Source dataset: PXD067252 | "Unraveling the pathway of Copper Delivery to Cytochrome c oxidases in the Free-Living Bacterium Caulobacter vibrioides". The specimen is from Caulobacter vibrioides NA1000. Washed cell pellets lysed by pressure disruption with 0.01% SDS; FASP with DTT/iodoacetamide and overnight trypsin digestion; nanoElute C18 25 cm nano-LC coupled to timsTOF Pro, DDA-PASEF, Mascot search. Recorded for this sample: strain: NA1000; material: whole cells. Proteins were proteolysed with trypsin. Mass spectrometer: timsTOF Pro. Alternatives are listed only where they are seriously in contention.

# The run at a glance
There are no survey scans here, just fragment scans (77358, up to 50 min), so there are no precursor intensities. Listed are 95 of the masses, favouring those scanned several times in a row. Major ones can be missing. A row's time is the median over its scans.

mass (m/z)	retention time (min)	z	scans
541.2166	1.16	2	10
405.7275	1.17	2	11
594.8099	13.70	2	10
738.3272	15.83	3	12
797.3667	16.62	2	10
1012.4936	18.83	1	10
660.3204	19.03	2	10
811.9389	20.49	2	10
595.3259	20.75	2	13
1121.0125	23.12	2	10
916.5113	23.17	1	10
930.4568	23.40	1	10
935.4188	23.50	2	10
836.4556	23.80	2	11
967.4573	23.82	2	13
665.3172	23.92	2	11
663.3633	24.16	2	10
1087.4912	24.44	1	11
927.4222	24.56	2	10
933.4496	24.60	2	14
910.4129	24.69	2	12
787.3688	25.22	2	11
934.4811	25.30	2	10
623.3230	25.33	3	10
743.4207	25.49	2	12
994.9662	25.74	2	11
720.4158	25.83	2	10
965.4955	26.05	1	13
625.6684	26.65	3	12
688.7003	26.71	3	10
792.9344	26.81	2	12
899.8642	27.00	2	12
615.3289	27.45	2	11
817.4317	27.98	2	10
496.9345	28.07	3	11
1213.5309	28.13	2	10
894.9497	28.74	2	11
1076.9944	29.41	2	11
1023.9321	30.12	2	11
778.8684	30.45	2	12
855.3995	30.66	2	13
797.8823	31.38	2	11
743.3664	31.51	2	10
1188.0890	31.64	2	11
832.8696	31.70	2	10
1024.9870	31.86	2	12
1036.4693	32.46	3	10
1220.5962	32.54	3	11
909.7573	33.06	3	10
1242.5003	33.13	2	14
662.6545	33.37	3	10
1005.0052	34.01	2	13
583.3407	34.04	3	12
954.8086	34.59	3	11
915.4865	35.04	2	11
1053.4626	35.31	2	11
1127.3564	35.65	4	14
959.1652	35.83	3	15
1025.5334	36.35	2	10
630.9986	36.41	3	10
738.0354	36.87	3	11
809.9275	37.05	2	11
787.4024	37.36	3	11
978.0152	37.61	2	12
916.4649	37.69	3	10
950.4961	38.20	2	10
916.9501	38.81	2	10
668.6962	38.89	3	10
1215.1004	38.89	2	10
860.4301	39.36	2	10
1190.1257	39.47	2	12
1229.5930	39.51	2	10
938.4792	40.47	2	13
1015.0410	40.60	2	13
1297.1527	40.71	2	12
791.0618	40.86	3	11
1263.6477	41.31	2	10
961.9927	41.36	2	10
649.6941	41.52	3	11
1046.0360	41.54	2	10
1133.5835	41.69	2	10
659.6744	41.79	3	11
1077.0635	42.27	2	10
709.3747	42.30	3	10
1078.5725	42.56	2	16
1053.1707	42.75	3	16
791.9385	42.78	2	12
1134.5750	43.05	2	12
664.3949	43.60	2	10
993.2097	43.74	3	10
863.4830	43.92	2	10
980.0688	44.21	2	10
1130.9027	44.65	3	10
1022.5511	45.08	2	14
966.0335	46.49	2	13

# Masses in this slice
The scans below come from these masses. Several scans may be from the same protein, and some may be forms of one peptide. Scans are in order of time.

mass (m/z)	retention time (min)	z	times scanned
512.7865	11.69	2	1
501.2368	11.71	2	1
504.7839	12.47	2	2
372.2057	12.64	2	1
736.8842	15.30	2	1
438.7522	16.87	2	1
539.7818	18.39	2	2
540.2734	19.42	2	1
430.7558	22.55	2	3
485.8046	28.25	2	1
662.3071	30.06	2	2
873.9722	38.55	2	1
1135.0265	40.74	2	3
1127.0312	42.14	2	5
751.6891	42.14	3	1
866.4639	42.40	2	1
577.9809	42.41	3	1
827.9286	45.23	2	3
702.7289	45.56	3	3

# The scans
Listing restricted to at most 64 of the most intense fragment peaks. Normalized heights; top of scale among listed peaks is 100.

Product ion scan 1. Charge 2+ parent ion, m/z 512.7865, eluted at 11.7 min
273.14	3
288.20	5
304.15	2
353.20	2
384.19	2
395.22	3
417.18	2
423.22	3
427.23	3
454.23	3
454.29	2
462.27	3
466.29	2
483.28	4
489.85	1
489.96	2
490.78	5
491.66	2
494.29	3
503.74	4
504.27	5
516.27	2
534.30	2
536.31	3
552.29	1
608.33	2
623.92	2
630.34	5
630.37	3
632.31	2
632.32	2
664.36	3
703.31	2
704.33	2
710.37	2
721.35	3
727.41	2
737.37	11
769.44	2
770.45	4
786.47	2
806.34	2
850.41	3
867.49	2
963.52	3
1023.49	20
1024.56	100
Proposed peptide: THRVNEIR
Confidence: confident
Protein: Large ribosomal subunit protein uL29 (rpmC, B8H4E2)
Peak identities: y2+ +IR at 288.20, y5+ +VNE at 630.37, y6+ +R at 786.47, y7++ +H at 462.27, b3+ +THR at 395.22, b4+ +V at 494.29, b5+ +N at 608.33, b6+ +E at 737.37, y6-NH3+ at 769.44, a4+ at 466.29, precursor-NH3++ at 504.27

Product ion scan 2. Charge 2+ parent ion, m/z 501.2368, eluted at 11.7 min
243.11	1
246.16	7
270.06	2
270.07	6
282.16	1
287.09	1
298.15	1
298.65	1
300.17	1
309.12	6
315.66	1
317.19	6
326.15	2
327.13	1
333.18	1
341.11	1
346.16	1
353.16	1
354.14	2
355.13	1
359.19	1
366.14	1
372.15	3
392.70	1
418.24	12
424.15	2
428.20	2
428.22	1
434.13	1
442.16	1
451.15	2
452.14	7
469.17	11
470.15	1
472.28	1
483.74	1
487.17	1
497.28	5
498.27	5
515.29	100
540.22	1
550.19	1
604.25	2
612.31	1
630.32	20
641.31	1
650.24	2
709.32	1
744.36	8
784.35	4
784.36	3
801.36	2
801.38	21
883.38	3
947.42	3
Proposed peptide: EAGNDPTAAR
Confidence: confident
Protein: Methylmalonyl-CoA mutase (CCNA_02459, A0A0H3C9U4)
Peak identities: y2+ +AR at 246.16, y3+ +A at 317.19, y4+ +T at 418.24, y5+ +P at 515.29, y6+ +D at 630.32, y6++ at 315.66, y7+ +N at 744.36, y8+ +G at 801.38, b4+ at 372.15, b5+ +D at 487.17, y3-NH3+ at 300.17, y5-H2O+ at 497.28, y5-NH3+ at 498.27, y6-H2O+ at 612.31, y8-NH3+ at 784.36, y9-NH3++ at 428.20, b4-H2O+ at 354.14, b4-NH3+ at 355.13, b5-H2O+ at 469.17, b5-NH3+ at 470.15, int AGN at 243.11, int NDP at 327.13

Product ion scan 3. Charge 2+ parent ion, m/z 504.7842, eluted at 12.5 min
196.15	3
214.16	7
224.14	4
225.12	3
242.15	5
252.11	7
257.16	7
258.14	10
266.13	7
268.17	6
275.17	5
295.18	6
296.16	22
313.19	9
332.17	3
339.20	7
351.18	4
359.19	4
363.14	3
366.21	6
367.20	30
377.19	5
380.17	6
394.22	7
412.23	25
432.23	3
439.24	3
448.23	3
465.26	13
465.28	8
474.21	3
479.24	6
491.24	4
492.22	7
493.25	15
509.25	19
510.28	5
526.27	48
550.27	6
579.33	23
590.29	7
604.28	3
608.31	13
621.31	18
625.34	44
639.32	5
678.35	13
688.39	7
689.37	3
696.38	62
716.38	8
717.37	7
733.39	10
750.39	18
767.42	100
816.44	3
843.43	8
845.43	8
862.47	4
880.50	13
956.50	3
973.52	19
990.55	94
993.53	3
Proposed peptide: QLAAVNHQK
Confidence: confident
Protein: Probable glycine dehydrogenase (decarboxylating) subunit 1 (gcvPA, B8H4V4)
Peak identities: y2+ +QK at 275.17, y3+ +H at 412.23, y4+ +N at 526.27, y5+ +V at 625.34, y6+ +A at 696.38, y7+ +A at 767.42, y8+ +L at 880.50, b2+ +QL at 242.15, b3+ +A at 313.19, b8+ at 862.47, y2-H2O+ at 257.16, y2-NH3+ at 258.14, y3-H2O+ at 394.22, y4-NH3+ at 509.25, y5-NH3+ at 608.31, y7-NH3+ at 750.39, y8-NH3++ at 432.23, b2-H2O+ at 224.14, b2-NH3+ at 225.12, b3-H2O+ at 295.18, b3-NH3+ at 296.16, b4-H2O+ at 366.21, b4-NH3+ at 367.20, b5-H2O+ at 465.28, b6-H2O+ at 579.33, b7-H2O+ at 716.38, b7-NH3+ at 717.37, b7-NH3++ at 359.19, b8-NH3+ at 845.43, a2+ at 214.16, int NH at 252.11, int HQ at 266.13, int VNH at 351.18, int NHQ at 380.17, int VNHQ at 479.24

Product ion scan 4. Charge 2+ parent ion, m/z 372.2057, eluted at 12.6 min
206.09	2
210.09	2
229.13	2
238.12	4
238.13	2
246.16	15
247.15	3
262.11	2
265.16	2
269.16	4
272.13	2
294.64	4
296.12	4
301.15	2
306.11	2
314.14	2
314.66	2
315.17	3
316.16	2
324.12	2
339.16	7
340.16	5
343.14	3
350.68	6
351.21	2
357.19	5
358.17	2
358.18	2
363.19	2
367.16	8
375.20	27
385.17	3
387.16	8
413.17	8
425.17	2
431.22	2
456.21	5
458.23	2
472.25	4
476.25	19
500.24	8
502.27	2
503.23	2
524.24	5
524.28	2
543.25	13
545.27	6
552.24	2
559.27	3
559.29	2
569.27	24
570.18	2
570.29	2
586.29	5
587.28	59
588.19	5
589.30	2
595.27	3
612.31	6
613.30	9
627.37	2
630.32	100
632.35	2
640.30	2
Proposed peptide: LAT(-18.01)TEAR
Confidence: probable
Protein: Division plane positioning ATPase MipZ (mipZ, A0A0H3CA70)
Peak identities: y2+ +AR at 246.16, y3+ +E at 375.20, y4+ +T at 476.25, y5+ +T(-18.01) at 559.29, y6+ +A at 630.32, y2-NH3+ at 229.13, y3-H2O+ at 357.19, y3-NH3+ at 358.17, y6-H2O+ at 612.31, y6-NH3+ at 613.30, b4-H2O+ at 351.21, int AT(-18.01)TE at 385.17

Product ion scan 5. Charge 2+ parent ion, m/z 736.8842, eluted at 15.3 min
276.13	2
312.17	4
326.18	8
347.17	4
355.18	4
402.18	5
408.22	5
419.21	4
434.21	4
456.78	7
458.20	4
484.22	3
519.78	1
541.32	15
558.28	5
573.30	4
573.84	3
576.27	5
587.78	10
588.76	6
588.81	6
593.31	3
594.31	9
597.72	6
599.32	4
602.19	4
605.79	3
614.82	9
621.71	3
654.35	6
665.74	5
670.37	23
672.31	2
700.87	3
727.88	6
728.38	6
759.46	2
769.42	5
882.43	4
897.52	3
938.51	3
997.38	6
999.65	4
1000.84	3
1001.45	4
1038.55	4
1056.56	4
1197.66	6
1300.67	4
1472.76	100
Proposed peptide: FQAATGQVEKTHR
Confidence: confident
Protein: Large ribosomal subunit protein uL29 (rpmC, B8H4E2)
Peak identities: y4+ at 541.32, y5+ +E at 670.37, y6+ +V at 769.42, y11++ at 599.32, b2+ +FQ at 276.13, b3+ +A at 347.17, b6+ +ATG at 576.27, y9-NH3++ at 519.78, y12-H2O++ at 654.35, b6-H2O+ at 558.28, precursor-H2O++ at 727.88, precursor-NH3++ at 728.38, precursor+ at 1472.76

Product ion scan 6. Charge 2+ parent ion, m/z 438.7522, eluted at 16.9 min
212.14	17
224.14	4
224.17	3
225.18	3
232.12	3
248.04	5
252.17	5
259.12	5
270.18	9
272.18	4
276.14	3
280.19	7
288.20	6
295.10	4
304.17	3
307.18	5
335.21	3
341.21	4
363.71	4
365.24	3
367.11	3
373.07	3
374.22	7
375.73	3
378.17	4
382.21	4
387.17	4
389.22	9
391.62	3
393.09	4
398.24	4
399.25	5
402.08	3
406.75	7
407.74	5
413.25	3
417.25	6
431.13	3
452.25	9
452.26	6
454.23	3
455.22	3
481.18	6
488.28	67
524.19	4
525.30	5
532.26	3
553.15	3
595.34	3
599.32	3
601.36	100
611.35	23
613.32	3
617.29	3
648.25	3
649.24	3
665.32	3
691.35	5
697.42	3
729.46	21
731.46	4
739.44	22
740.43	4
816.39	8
Proposed peptide: M(+15.99)KIAEIR
Confidence: confident
Protein: Large ribosomal subunit protein uL29 (rpmC, B8H4E2)
Peak identities: y2+ +IR at 288.20, y3+ +E at 417.25, y4+ +A at 488.28, y5+ +I at 601.36, y6+ +K at 729.46, y6++ at 365.24, b2+ +M(+15.99)K at 276.14, b3+ +I at 389.22, b2-CH4SO+ at 212.14, b2-NH3+ at 259.12, b5-CH4SO+ at 525.30, precursor-CH4SO++ at 406.75

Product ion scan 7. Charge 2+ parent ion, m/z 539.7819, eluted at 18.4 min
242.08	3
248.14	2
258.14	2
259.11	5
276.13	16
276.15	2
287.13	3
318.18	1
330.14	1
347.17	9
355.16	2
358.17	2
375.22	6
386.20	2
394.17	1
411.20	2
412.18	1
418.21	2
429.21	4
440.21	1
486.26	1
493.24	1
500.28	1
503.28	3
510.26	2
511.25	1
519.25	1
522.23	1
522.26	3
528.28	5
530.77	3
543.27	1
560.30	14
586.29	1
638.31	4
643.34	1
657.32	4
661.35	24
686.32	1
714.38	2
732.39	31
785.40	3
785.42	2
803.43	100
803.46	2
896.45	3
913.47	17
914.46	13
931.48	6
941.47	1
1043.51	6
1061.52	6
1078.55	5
Relative to scan 5, the neutral mass is about 394.20 Da lighter. The peaks in common include that scan's b2+ and b3+. Moved by the same mass: that scan's y6+ to 375.22 (y3+ here).
Proposed peptide: FQAATGQVEK
Confidence: confident
Protein: Large ribosomal subunit protein uL29 (rpmC, B8H4E2)
Peak identities: y2+ +EK at 276.15, y3+ +V at 375.22, y4+ +Q at 503.28, y5+ +G at 560.30, y6+ +T at 661.35, y7+ +A at 732.39, y8+ +A at 803.43, y9+ +Q at 931.48, b2+ +FQ at 276.13, b3+ +A at 347.17, b4+ +A at 418.21, b5+ +T at 519.25, y2-H2O+ at 258.14, y4-NH3+ at 486.26, y5-NH3+ at 543.27, y6-H2O+ at 643.34, y7-H2O+ at 714.38, y8-H2O+ at 785.42, y9-H2O+ at 913.47, y9-NH3+ at 914.46, b2-NH3+ at 259.11, b3-NH3+ at 330.14, b7-H2O+ at 686.32, b8-H2O+ at 785.40, a2+ at 248.14, precursor+ at 1078.55, int TGQ at 287.13, int ATGQ at 358.17, int TGQV at 386.20

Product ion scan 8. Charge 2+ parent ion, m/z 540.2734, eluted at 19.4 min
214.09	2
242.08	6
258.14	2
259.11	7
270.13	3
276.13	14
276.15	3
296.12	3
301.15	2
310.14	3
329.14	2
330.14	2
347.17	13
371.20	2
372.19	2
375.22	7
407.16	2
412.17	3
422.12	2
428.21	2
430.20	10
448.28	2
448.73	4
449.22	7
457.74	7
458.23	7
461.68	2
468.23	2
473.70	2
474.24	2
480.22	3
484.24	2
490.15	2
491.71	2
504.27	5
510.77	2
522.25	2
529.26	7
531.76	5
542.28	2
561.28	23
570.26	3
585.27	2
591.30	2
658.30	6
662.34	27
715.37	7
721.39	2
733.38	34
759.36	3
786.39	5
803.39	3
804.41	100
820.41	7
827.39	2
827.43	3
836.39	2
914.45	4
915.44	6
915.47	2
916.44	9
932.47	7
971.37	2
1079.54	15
Compared with scan 7, this peptide measures about 0.98 Da heavier. The peaks in common include that scan's b2+, b3+, y2+ and y3+. Moved by the same mass: scan 7's y4+ to 504.27, y5+ to 561.28, y6+ to 662.34, y7+ to 733.38, y8+ to 804.41.
Proposed peptide: FQAATGQ(+0.98)VEK
Confidence: confident
Protein: Large ribosomal subunit protein uL29 (rpmC, B8H4E2)
Peak identities: y2+ +EK at 276.15, y3+ +V at 375.22, y4+ +Q(+0.98) at 504.27, y5+ +G at 561.28, y6+ +T at 662.34, y7+ +A at 733.38, y8+ +A at 804.41, y9+ +Q at 932.47, b2+ +FQ at 276.13, b3+ +A at 347.17, y7-H2O+ at 715.37, y9-H2O+ at 914.45, y9-H2O++ at 457.74, y9-NH3++ at 458.23, b2-NH3+ at 259.11, b3-NH3+ at 330.14, b8-H2O+ at 786.39, b9-H2O+ at 915.44, precursor-NH3++ at 531.76, precursor+ at 1079.54, int AATG at 301.15, int QAAT at 372.19

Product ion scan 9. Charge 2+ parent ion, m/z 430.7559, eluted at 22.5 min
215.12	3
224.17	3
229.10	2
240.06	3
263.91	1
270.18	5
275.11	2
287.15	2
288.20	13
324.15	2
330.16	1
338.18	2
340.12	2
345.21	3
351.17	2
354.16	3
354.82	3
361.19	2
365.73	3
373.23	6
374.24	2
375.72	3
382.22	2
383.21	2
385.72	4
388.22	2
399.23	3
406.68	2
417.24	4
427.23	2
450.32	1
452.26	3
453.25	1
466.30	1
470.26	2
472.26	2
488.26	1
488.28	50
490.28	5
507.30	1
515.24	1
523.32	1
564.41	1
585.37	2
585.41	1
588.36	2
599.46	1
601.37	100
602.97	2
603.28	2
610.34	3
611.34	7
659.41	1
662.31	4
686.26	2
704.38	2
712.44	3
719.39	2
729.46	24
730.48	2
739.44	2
Against scan 6, the neutral mass is about 15.99 Da lighter. Recurring here: that scan's y2+, y3+, y4+, y5+ and y6+. Shifted by that mass: that scan's b3+ to 373.23.
Proposed peptide: MKIAEIR
Confidence: confident
Protein: Large ribosomal subunit protein uL29 (rpmC, B8H4E2)
Peak identities: y2+ +IR at 288.20, y3+ +E at 417.24, y4+ +A at 488.28, y5+ +I at 601.37, y6+ +K at 729.46, b3+ +MKI at 373.23, b5++ +AE at 287.15, y3-H2O+ at 399.23, y6-NH3+ at 712.44, b4-NH3+ at 427.23

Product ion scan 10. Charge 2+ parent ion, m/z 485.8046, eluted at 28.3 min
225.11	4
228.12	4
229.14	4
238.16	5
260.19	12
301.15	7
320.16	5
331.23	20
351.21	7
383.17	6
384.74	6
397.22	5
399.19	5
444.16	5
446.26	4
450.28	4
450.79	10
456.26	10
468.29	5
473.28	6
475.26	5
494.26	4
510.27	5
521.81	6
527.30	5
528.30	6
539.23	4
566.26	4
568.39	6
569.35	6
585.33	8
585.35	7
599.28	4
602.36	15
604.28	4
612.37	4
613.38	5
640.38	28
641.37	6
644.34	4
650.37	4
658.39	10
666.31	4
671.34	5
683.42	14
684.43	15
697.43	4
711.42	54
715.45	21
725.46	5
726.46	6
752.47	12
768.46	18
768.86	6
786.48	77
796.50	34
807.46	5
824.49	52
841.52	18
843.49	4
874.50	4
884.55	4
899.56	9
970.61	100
Proposed peptide: ALALRDALK
Confidence: confident
Protein: Probable glycine dehydrogenase (decarboxylating) subunit 1 (gcvPA, B8H4V4)
Peak identities: y2+ +LK at 260.19, y3+ +A at 331.23, y4+ +D at 446.26, y5+ +R at 602.36, y6+ +L at 715.45, y7+ +A at 786.48, y8+ +L at 899.56, b6+ at 640.38, b7+ +A at 711.42, b8+ +L at 824.49, y5-NH3+ at 585.33, y6-H2O+ at 697.43, y7-H2O++ at 384.74, b3-H2O+ at 238.16, a7+ at 683.42, precursor+ at 970.61, int ALRD at 456.26

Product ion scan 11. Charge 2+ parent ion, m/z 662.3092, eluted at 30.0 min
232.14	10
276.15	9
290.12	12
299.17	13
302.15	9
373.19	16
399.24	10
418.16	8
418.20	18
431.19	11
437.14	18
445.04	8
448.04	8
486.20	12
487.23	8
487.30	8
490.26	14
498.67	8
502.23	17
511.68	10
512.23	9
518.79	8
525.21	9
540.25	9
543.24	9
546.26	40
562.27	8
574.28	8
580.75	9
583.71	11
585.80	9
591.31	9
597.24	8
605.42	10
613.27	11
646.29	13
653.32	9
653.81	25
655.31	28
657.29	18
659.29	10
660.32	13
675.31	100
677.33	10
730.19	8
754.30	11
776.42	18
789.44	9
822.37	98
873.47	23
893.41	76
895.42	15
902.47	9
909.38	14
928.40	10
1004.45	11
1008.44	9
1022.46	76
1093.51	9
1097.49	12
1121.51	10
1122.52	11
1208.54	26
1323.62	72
Proposed peptide: AMVEAFEQADGR
Confidence: probable
Protein: Methylmalonyl-CoA mutase (CCNA_02459, A0A0H3C9U4)
Peak identities: y2+ +GR at 232.14, y4+ +AD at 418.20, y5+ +Q at 546.26, y6+ +E at 675.31, y7+ +F at 822.37, y8+ +A at 893.41, y9+ +E at 1022.46, y10+ +V at 1121.51, b3+ +AMV at 302.15, b4+ +E at 431.19, b5+ +A at 502.23, y6-H2O+ at 657.29, y9-H2O+ at 1004.45, y10+ iso1 at 1122.52

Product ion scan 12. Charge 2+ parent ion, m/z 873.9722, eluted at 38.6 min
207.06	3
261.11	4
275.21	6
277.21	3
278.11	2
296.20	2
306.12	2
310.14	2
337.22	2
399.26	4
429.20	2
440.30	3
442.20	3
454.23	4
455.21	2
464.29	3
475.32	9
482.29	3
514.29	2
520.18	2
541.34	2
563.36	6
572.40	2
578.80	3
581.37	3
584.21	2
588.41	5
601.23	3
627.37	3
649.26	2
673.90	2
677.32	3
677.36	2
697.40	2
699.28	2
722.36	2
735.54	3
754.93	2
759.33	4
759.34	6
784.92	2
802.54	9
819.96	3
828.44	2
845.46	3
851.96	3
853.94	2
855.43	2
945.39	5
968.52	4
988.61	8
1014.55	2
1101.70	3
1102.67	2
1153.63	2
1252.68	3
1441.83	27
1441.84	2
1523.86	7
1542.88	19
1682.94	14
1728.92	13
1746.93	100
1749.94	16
Proposed peptide: GM(+15.99)TPDQLADTLISLKK
Confidence: confident
Protein: Large ribosomal subunit protein uL29 (rpmC, B8H4E2)
Peak identities: y2+ +KK at 275.21, y4+ +SL at 475.32, y5+ +I at 588.41, y7+ +TL at 802.54, y9+ +AD at 988.61, y10+ +L at 1101.70, y13+ +PDQ at 1441.83, y14+ +T at 1542.88, y15++ +M(+15.99) at 845.46, b3+ +GM(+15.99)T at 306.12, b7+ at 759.33, b9+ +AD at 945.39, a3+ at 278.11, precursor+ at 1746.93, int PDQL at 454.23

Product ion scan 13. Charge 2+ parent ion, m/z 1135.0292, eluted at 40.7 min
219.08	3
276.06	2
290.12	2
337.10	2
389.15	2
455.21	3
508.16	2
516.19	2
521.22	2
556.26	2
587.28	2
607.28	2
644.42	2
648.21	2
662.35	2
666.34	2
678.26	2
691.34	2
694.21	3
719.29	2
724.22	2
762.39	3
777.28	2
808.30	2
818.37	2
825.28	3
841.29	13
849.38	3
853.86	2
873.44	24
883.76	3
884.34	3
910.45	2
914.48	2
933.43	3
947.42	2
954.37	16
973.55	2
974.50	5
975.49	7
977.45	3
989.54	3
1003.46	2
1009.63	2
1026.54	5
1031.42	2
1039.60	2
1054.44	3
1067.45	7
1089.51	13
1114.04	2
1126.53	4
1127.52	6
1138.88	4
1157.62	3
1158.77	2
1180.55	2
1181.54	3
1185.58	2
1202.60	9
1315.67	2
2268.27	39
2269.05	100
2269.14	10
Proposed peptide: AM(+15.99)AEC(+57.02)DFILIDTPGGDSAITR
Confidence: confident
Protein: Division plane positioning ATPase MipZ (mipZ, A0A0H3CA70)
Peak identities: y6+ at 662.35, y9+ +PGG at 873.44, y10+ +T at 974.50, y11+ +D at 1089.51, y12+ +I at 1202.60, y13+ +L at 1315.67, b2+ +AM(+15.99) at 219.08, b3+ +A at 290.12, b6+ +EC(+57.02)D at 694.21, b7+ +F at 841.29, b8+ +I at 954.37, b9+ +L at 1067.45, b10+ +I at 1180.55, y12-NH3+ at 1185.58, b7-CH4SO+ at 777.28, precursor-NH3++ at 1126.53, precursor+ at 2269.05

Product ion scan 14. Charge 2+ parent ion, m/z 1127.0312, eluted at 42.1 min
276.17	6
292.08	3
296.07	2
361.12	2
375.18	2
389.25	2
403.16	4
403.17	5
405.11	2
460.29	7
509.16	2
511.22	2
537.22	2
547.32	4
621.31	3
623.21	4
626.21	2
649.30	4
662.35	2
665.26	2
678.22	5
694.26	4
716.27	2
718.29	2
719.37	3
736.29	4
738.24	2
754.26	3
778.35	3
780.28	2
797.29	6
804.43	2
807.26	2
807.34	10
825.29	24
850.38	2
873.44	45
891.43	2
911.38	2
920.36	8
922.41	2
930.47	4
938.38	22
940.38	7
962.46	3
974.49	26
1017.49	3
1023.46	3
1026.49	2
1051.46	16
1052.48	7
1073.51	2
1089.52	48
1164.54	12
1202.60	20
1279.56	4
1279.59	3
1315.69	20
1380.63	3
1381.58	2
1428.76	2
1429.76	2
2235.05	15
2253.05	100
Relative to scan 13, this peptide measures about 16.00 Da lighter. Recurring here: that scan's y6+, y9+, y10+, y11+, y12+ and y13+. Shifted by that mass: scan 13's b6+ to 678.22, b7+ to 825.29, b8+ to 938.38, b9+ to 1051.46, b10+ to 1164.54.
Proposed peptide: AMAEC(+57.02)DFILIDTPGGDSAITR
Confidence: confident
Protein: Division plane positioning ATPase MipZ (mipZ, A0A0H3CA70)
Peak identities: y2+ +TR at 276.17, y3+ +I at 389.25, y4+ +A at 460.29, y5+ +S at 547.32, y6+ +D at 662.35, y7+ +G at 719.37, y9+ +PG at 873.44, y10+ +T at 974.49, y11+ +D at 1089.52, y12+ +I at 1202.60, y13+ +L at 1315.69, y14+ +I at 1428.76, b4+ at 403.16, b6+ +C(+57.02)D at 678.22, b7+ +F at 825.29, b8+ +I at 938.38, b9+ +L at 1051.46, b10+ +I at 1164.54, b11+ +D at 1279.56, b12+ +T at 1380.63, b8-H2O+ at 920.36, a7+ at 797.29, a9+ at 1023.46, precursor+ at 2253.05, int AEC(+57.02) at 361.12, int EC(+57.02)D at 405.11, y14+ iso1 at 1429.76

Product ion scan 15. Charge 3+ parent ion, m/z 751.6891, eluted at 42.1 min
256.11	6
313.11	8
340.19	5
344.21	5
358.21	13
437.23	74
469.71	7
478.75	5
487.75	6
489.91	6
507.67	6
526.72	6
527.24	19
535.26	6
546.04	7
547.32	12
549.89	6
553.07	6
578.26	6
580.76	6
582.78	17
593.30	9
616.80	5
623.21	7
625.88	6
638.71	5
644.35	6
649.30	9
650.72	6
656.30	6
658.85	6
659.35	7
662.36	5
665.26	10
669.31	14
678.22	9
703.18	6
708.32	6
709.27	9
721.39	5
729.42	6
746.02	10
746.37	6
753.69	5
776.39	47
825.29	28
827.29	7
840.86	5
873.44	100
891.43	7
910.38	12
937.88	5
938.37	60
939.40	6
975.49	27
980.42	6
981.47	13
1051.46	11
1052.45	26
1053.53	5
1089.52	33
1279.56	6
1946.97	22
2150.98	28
Same neutral mass as scan 14, at another charge and at about the same time. Shared peaks include scan 14's b7+, b8+, b9+, b11+, y5+, y6+, y9+ and y11+.
Proposed peptide: AMAEC(+57.02)DFILIDTPGGDSAITR
Confidence: confident
Protein: Division plane positioning ATPase MipZ (mipZ, A0A0H3CA70)
Peak identities: y5+ at 547.32, y6+ +D at 662.36, y8+ +GG at 776.39, y9+ +P at 873.44, y9++ at 437.23, y10++ +T at 487.75, y11+ +D at 1089.52, b6+ at 678.22, b7+ +F at 825.29, b8+ +I at 938.37, b9+ +L at 1051.46, b11+ +ID at 1279.56, y10-H2O++ at 478.75, y18-H2O++ at 981.47, b3-H2O+ at 256.11, a8+ at 910.38, precursor-NH3+++ at 746.02

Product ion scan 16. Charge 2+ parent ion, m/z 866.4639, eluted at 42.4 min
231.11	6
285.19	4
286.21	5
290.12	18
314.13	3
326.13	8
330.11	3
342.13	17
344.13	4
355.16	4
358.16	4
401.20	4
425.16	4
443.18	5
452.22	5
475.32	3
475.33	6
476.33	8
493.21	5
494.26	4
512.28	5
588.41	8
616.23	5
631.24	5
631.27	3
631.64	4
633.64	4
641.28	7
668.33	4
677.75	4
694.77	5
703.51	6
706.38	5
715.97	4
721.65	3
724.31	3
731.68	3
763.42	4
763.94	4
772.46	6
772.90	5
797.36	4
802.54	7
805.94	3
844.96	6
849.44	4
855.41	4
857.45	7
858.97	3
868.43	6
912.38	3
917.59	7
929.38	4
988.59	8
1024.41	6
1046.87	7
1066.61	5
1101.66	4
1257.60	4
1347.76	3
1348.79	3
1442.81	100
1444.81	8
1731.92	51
Proposed peptide: GMTPDQ(+0.98)LADTLISLKK
Confidence: possible
Protein: Large ribosomal subunit protein uL29 (rpmC, B8H4E2), if the peptide is right
Peak identities: y4+ at 475.32, y5+ +I at 588.41, y7+ +TL at 802.54, y9+ +AD at 988.59, y13+ at 1442.81, b3+ +GMT at 290.12, b6+ +PDQ(+0.98) at 631.24, b12+ at 1257.60, y14-H2O++ at 763.42, b8-H2O+ at 797.36, b9-H2O+ at 912.38, precursor-H2O++ at 857.45, precursor+ at 1731.92, int TPD at 314.13, int PDQ(+0.98) at 342.13, int DQ(+0.98)L at 358.16, int LADT at 401.20, int TPDQ(+0.98) at 443.18, int PDQ(+0.98)LAD at 641.28

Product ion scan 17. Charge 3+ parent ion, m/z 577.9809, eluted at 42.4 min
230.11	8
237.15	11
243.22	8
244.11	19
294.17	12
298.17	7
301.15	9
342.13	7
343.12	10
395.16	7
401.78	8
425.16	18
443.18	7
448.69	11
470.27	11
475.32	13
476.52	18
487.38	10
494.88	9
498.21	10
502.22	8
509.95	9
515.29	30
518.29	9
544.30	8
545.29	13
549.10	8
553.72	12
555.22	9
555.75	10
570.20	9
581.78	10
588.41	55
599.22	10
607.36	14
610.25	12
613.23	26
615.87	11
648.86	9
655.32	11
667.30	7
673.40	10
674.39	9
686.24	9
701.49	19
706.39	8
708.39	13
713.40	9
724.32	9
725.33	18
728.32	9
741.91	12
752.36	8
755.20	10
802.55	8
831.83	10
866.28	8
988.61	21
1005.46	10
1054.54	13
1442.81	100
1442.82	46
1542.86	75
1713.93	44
Relative to scan 12, this peptide measures about 15.01 Da lighter. Recurring here: scan 12's y4+, y5+, y7+ and y9+.
Proposed peptide: GMTPDQ(+0.98)LADTLISLKK
Confidence: probable
Runners-up: GMTPDQLADTLISLKK picked at isotope +1 (unlikely)
Either deamidation, or the instrument picked a heavier isotope.
Protein: Large ribosomal subunit protein uL29 (rpmC, B8H4E2)
Peak identities under the best match: y4+ at 475.32, y5+ +I at 588.41, y6+ +L at 701.49, y7+ +T at 802.55, y7++ at 401.78, y9+ +AD at 988.61, y11++ +Q(+0.98)L at 615.87, y12++ +D at 673.40, y13+ +P at 1442.81, y14+++ +T at 515.29, y11-NH3++ at 607.36, y13-NH3++ at 713.40, b6-H2O+ at 613.23, int PDQ(+0.98) at 342.13

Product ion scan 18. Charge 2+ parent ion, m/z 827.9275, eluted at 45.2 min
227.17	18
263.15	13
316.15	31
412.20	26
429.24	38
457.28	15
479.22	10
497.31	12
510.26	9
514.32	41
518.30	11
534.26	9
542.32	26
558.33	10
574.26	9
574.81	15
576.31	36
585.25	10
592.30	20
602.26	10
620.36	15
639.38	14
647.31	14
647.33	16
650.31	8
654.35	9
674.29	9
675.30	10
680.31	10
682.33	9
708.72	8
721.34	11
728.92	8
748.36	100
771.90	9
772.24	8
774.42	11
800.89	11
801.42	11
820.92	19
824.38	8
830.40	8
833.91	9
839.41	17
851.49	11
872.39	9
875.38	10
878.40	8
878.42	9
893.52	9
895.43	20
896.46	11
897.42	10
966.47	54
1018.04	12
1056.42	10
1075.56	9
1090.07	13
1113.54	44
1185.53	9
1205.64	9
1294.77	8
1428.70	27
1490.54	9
Proposed peptide: IISDIFAFTSANMPK
Confidence: confident
Protein: Methylmalonyl-CoA mutase (CCNA_02459, A0A0H3C9U4)
Peak identities: y6+ at 647.31, y7+ +T at 748.36, y8+ +F at 895.43, y9+ +A at 966.47, y10+ +F at 1113.54, y13+ +SDI at 1428.70, b2+ +II at 227.17, b4+ +SD at 429.24, b5+ +I at 542.32, y8-NH3+ at 878.40, a5+ at 514.32, int ISD at 316.15

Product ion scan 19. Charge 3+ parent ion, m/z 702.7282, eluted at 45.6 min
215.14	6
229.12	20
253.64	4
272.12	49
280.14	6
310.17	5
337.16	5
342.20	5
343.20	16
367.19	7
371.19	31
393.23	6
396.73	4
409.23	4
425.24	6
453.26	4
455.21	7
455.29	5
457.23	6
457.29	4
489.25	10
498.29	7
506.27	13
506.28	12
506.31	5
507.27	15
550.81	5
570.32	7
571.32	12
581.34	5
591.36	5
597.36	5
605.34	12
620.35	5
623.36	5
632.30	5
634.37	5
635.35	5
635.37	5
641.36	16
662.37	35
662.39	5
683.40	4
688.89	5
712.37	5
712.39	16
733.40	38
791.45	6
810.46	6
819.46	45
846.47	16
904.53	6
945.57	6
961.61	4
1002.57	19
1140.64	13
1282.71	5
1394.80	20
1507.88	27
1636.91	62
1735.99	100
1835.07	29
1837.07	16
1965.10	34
Proposed peptide: AAEVVEILAAHGVIAGVPFSR
Confidence: confident
Protein: Probable glycine dehydrogenase (decarboxylating) subunit 1 (gcvPA, B8H4V4)
Peak identities: y4+ at 506.27, y4++ at 253.64, y5+ +V at 605.34, y6+ +G at 662.37, y7+ +A at 733.40, y8+ +I at 846.47, y10+ +GV at 1002.57, y11++ +H at 570.32, y13++ +AA at 641.36, y14+ +L at 1394.80, y15+ +I at 1507.88, y16+ +E at 1636.91, y17+ +V at 1735.99, y18+ +V at 1835.07, b3+ +AAE at 272.12, b4+ +V at 371.19, b7+ +VEI at 712.39, y4-NH3+ at 489.25, y14-H2O++ at 688.89, y16-NH3++ at 810.46, int EV at 229.12, int AAHG at 337.16, int VEIL at 455.29, int EVVE at 457.23

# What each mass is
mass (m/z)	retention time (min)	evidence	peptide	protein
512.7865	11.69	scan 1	THRVNEIR	rpmC
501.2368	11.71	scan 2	EAGNDPTAAR	Methylmalonyl-CoA mutase (A0A0H3C9U4)
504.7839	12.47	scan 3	QLAAVNHQK	gcvPA
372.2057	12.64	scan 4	LAT(-18.01)TEAR	mipZ
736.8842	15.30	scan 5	FQAATGQVEKTHR	rpmC
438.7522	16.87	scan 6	M(+15.99)KIAEIR	rpmC
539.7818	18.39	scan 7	FQAATGQVEK	rpmC
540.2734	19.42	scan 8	FQAATGQ(+0.98)VEK	rpmC
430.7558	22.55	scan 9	MKIAEIR	rpmC
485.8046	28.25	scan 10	ALALRDALK	gcvPA
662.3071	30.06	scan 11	AMVEAFEQADGR	Methylmalonyl-CoA mutase (A0A0H3C9U4)
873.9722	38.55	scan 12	GM(+15.99)TPDQLADTLISLKK	rpmC
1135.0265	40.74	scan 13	AM(+15.99)AEC(+57.02)DFILIDTPGGDSAITR	mipZ
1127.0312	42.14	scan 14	AMAEC(+57.02)DFILIDTPGGDSAITR	mipZ
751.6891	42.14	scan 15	AMAEC(+57.02)DFILIDTPGGDSAITR	mipZ
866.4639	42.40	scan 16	GMTPDQ(+0.98)LADTLISLKK (only a guess)	rpmC, if the peptide is right
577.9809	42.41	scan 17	GMTPDQ(+0.98)LADTLISLKK	rpmC
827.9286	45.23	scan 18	IISDIFAFTSANMPK	Methylmalonyl-CoA mutase (A0A0H3C9U4)
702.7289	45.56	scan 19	AAEVVEILAAHGVIAGVPFSR	gcvPA

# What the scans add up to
- Scans 1, 5, 6, 7, 8, 9, 12 and 17: 5 peptides of Large ribosomal subunit protein uL29 (rpmC, B8H4E2). These scans cover residues 1-23 and 30-47 of its 63 residues. Scan 16 may belong here too.
- Scans 2, 11 and 18: 3 peptides of Methylmalonyl-CoA mutase (CCNA_02459, A0A0H3C9U4). These scans cover residues 208-222, 556-565 and 568-579 of its 714 residues.
- Scans 3, 10 and 19: 3 peptides of Probable glycine dehydrogenase (decarboxylating) subunit 1 (gcvPA, B8H4V4). These scans cover residues 350-367 and 391-411 of its 448 residues.
- Scans 4, 13, 14 and 15: 2 peptides of Division plane positioning ATPase MipZ (mipZ, A0A0H3CA70). These scans cover residues 100-120 and 188-194 of its 278 residues.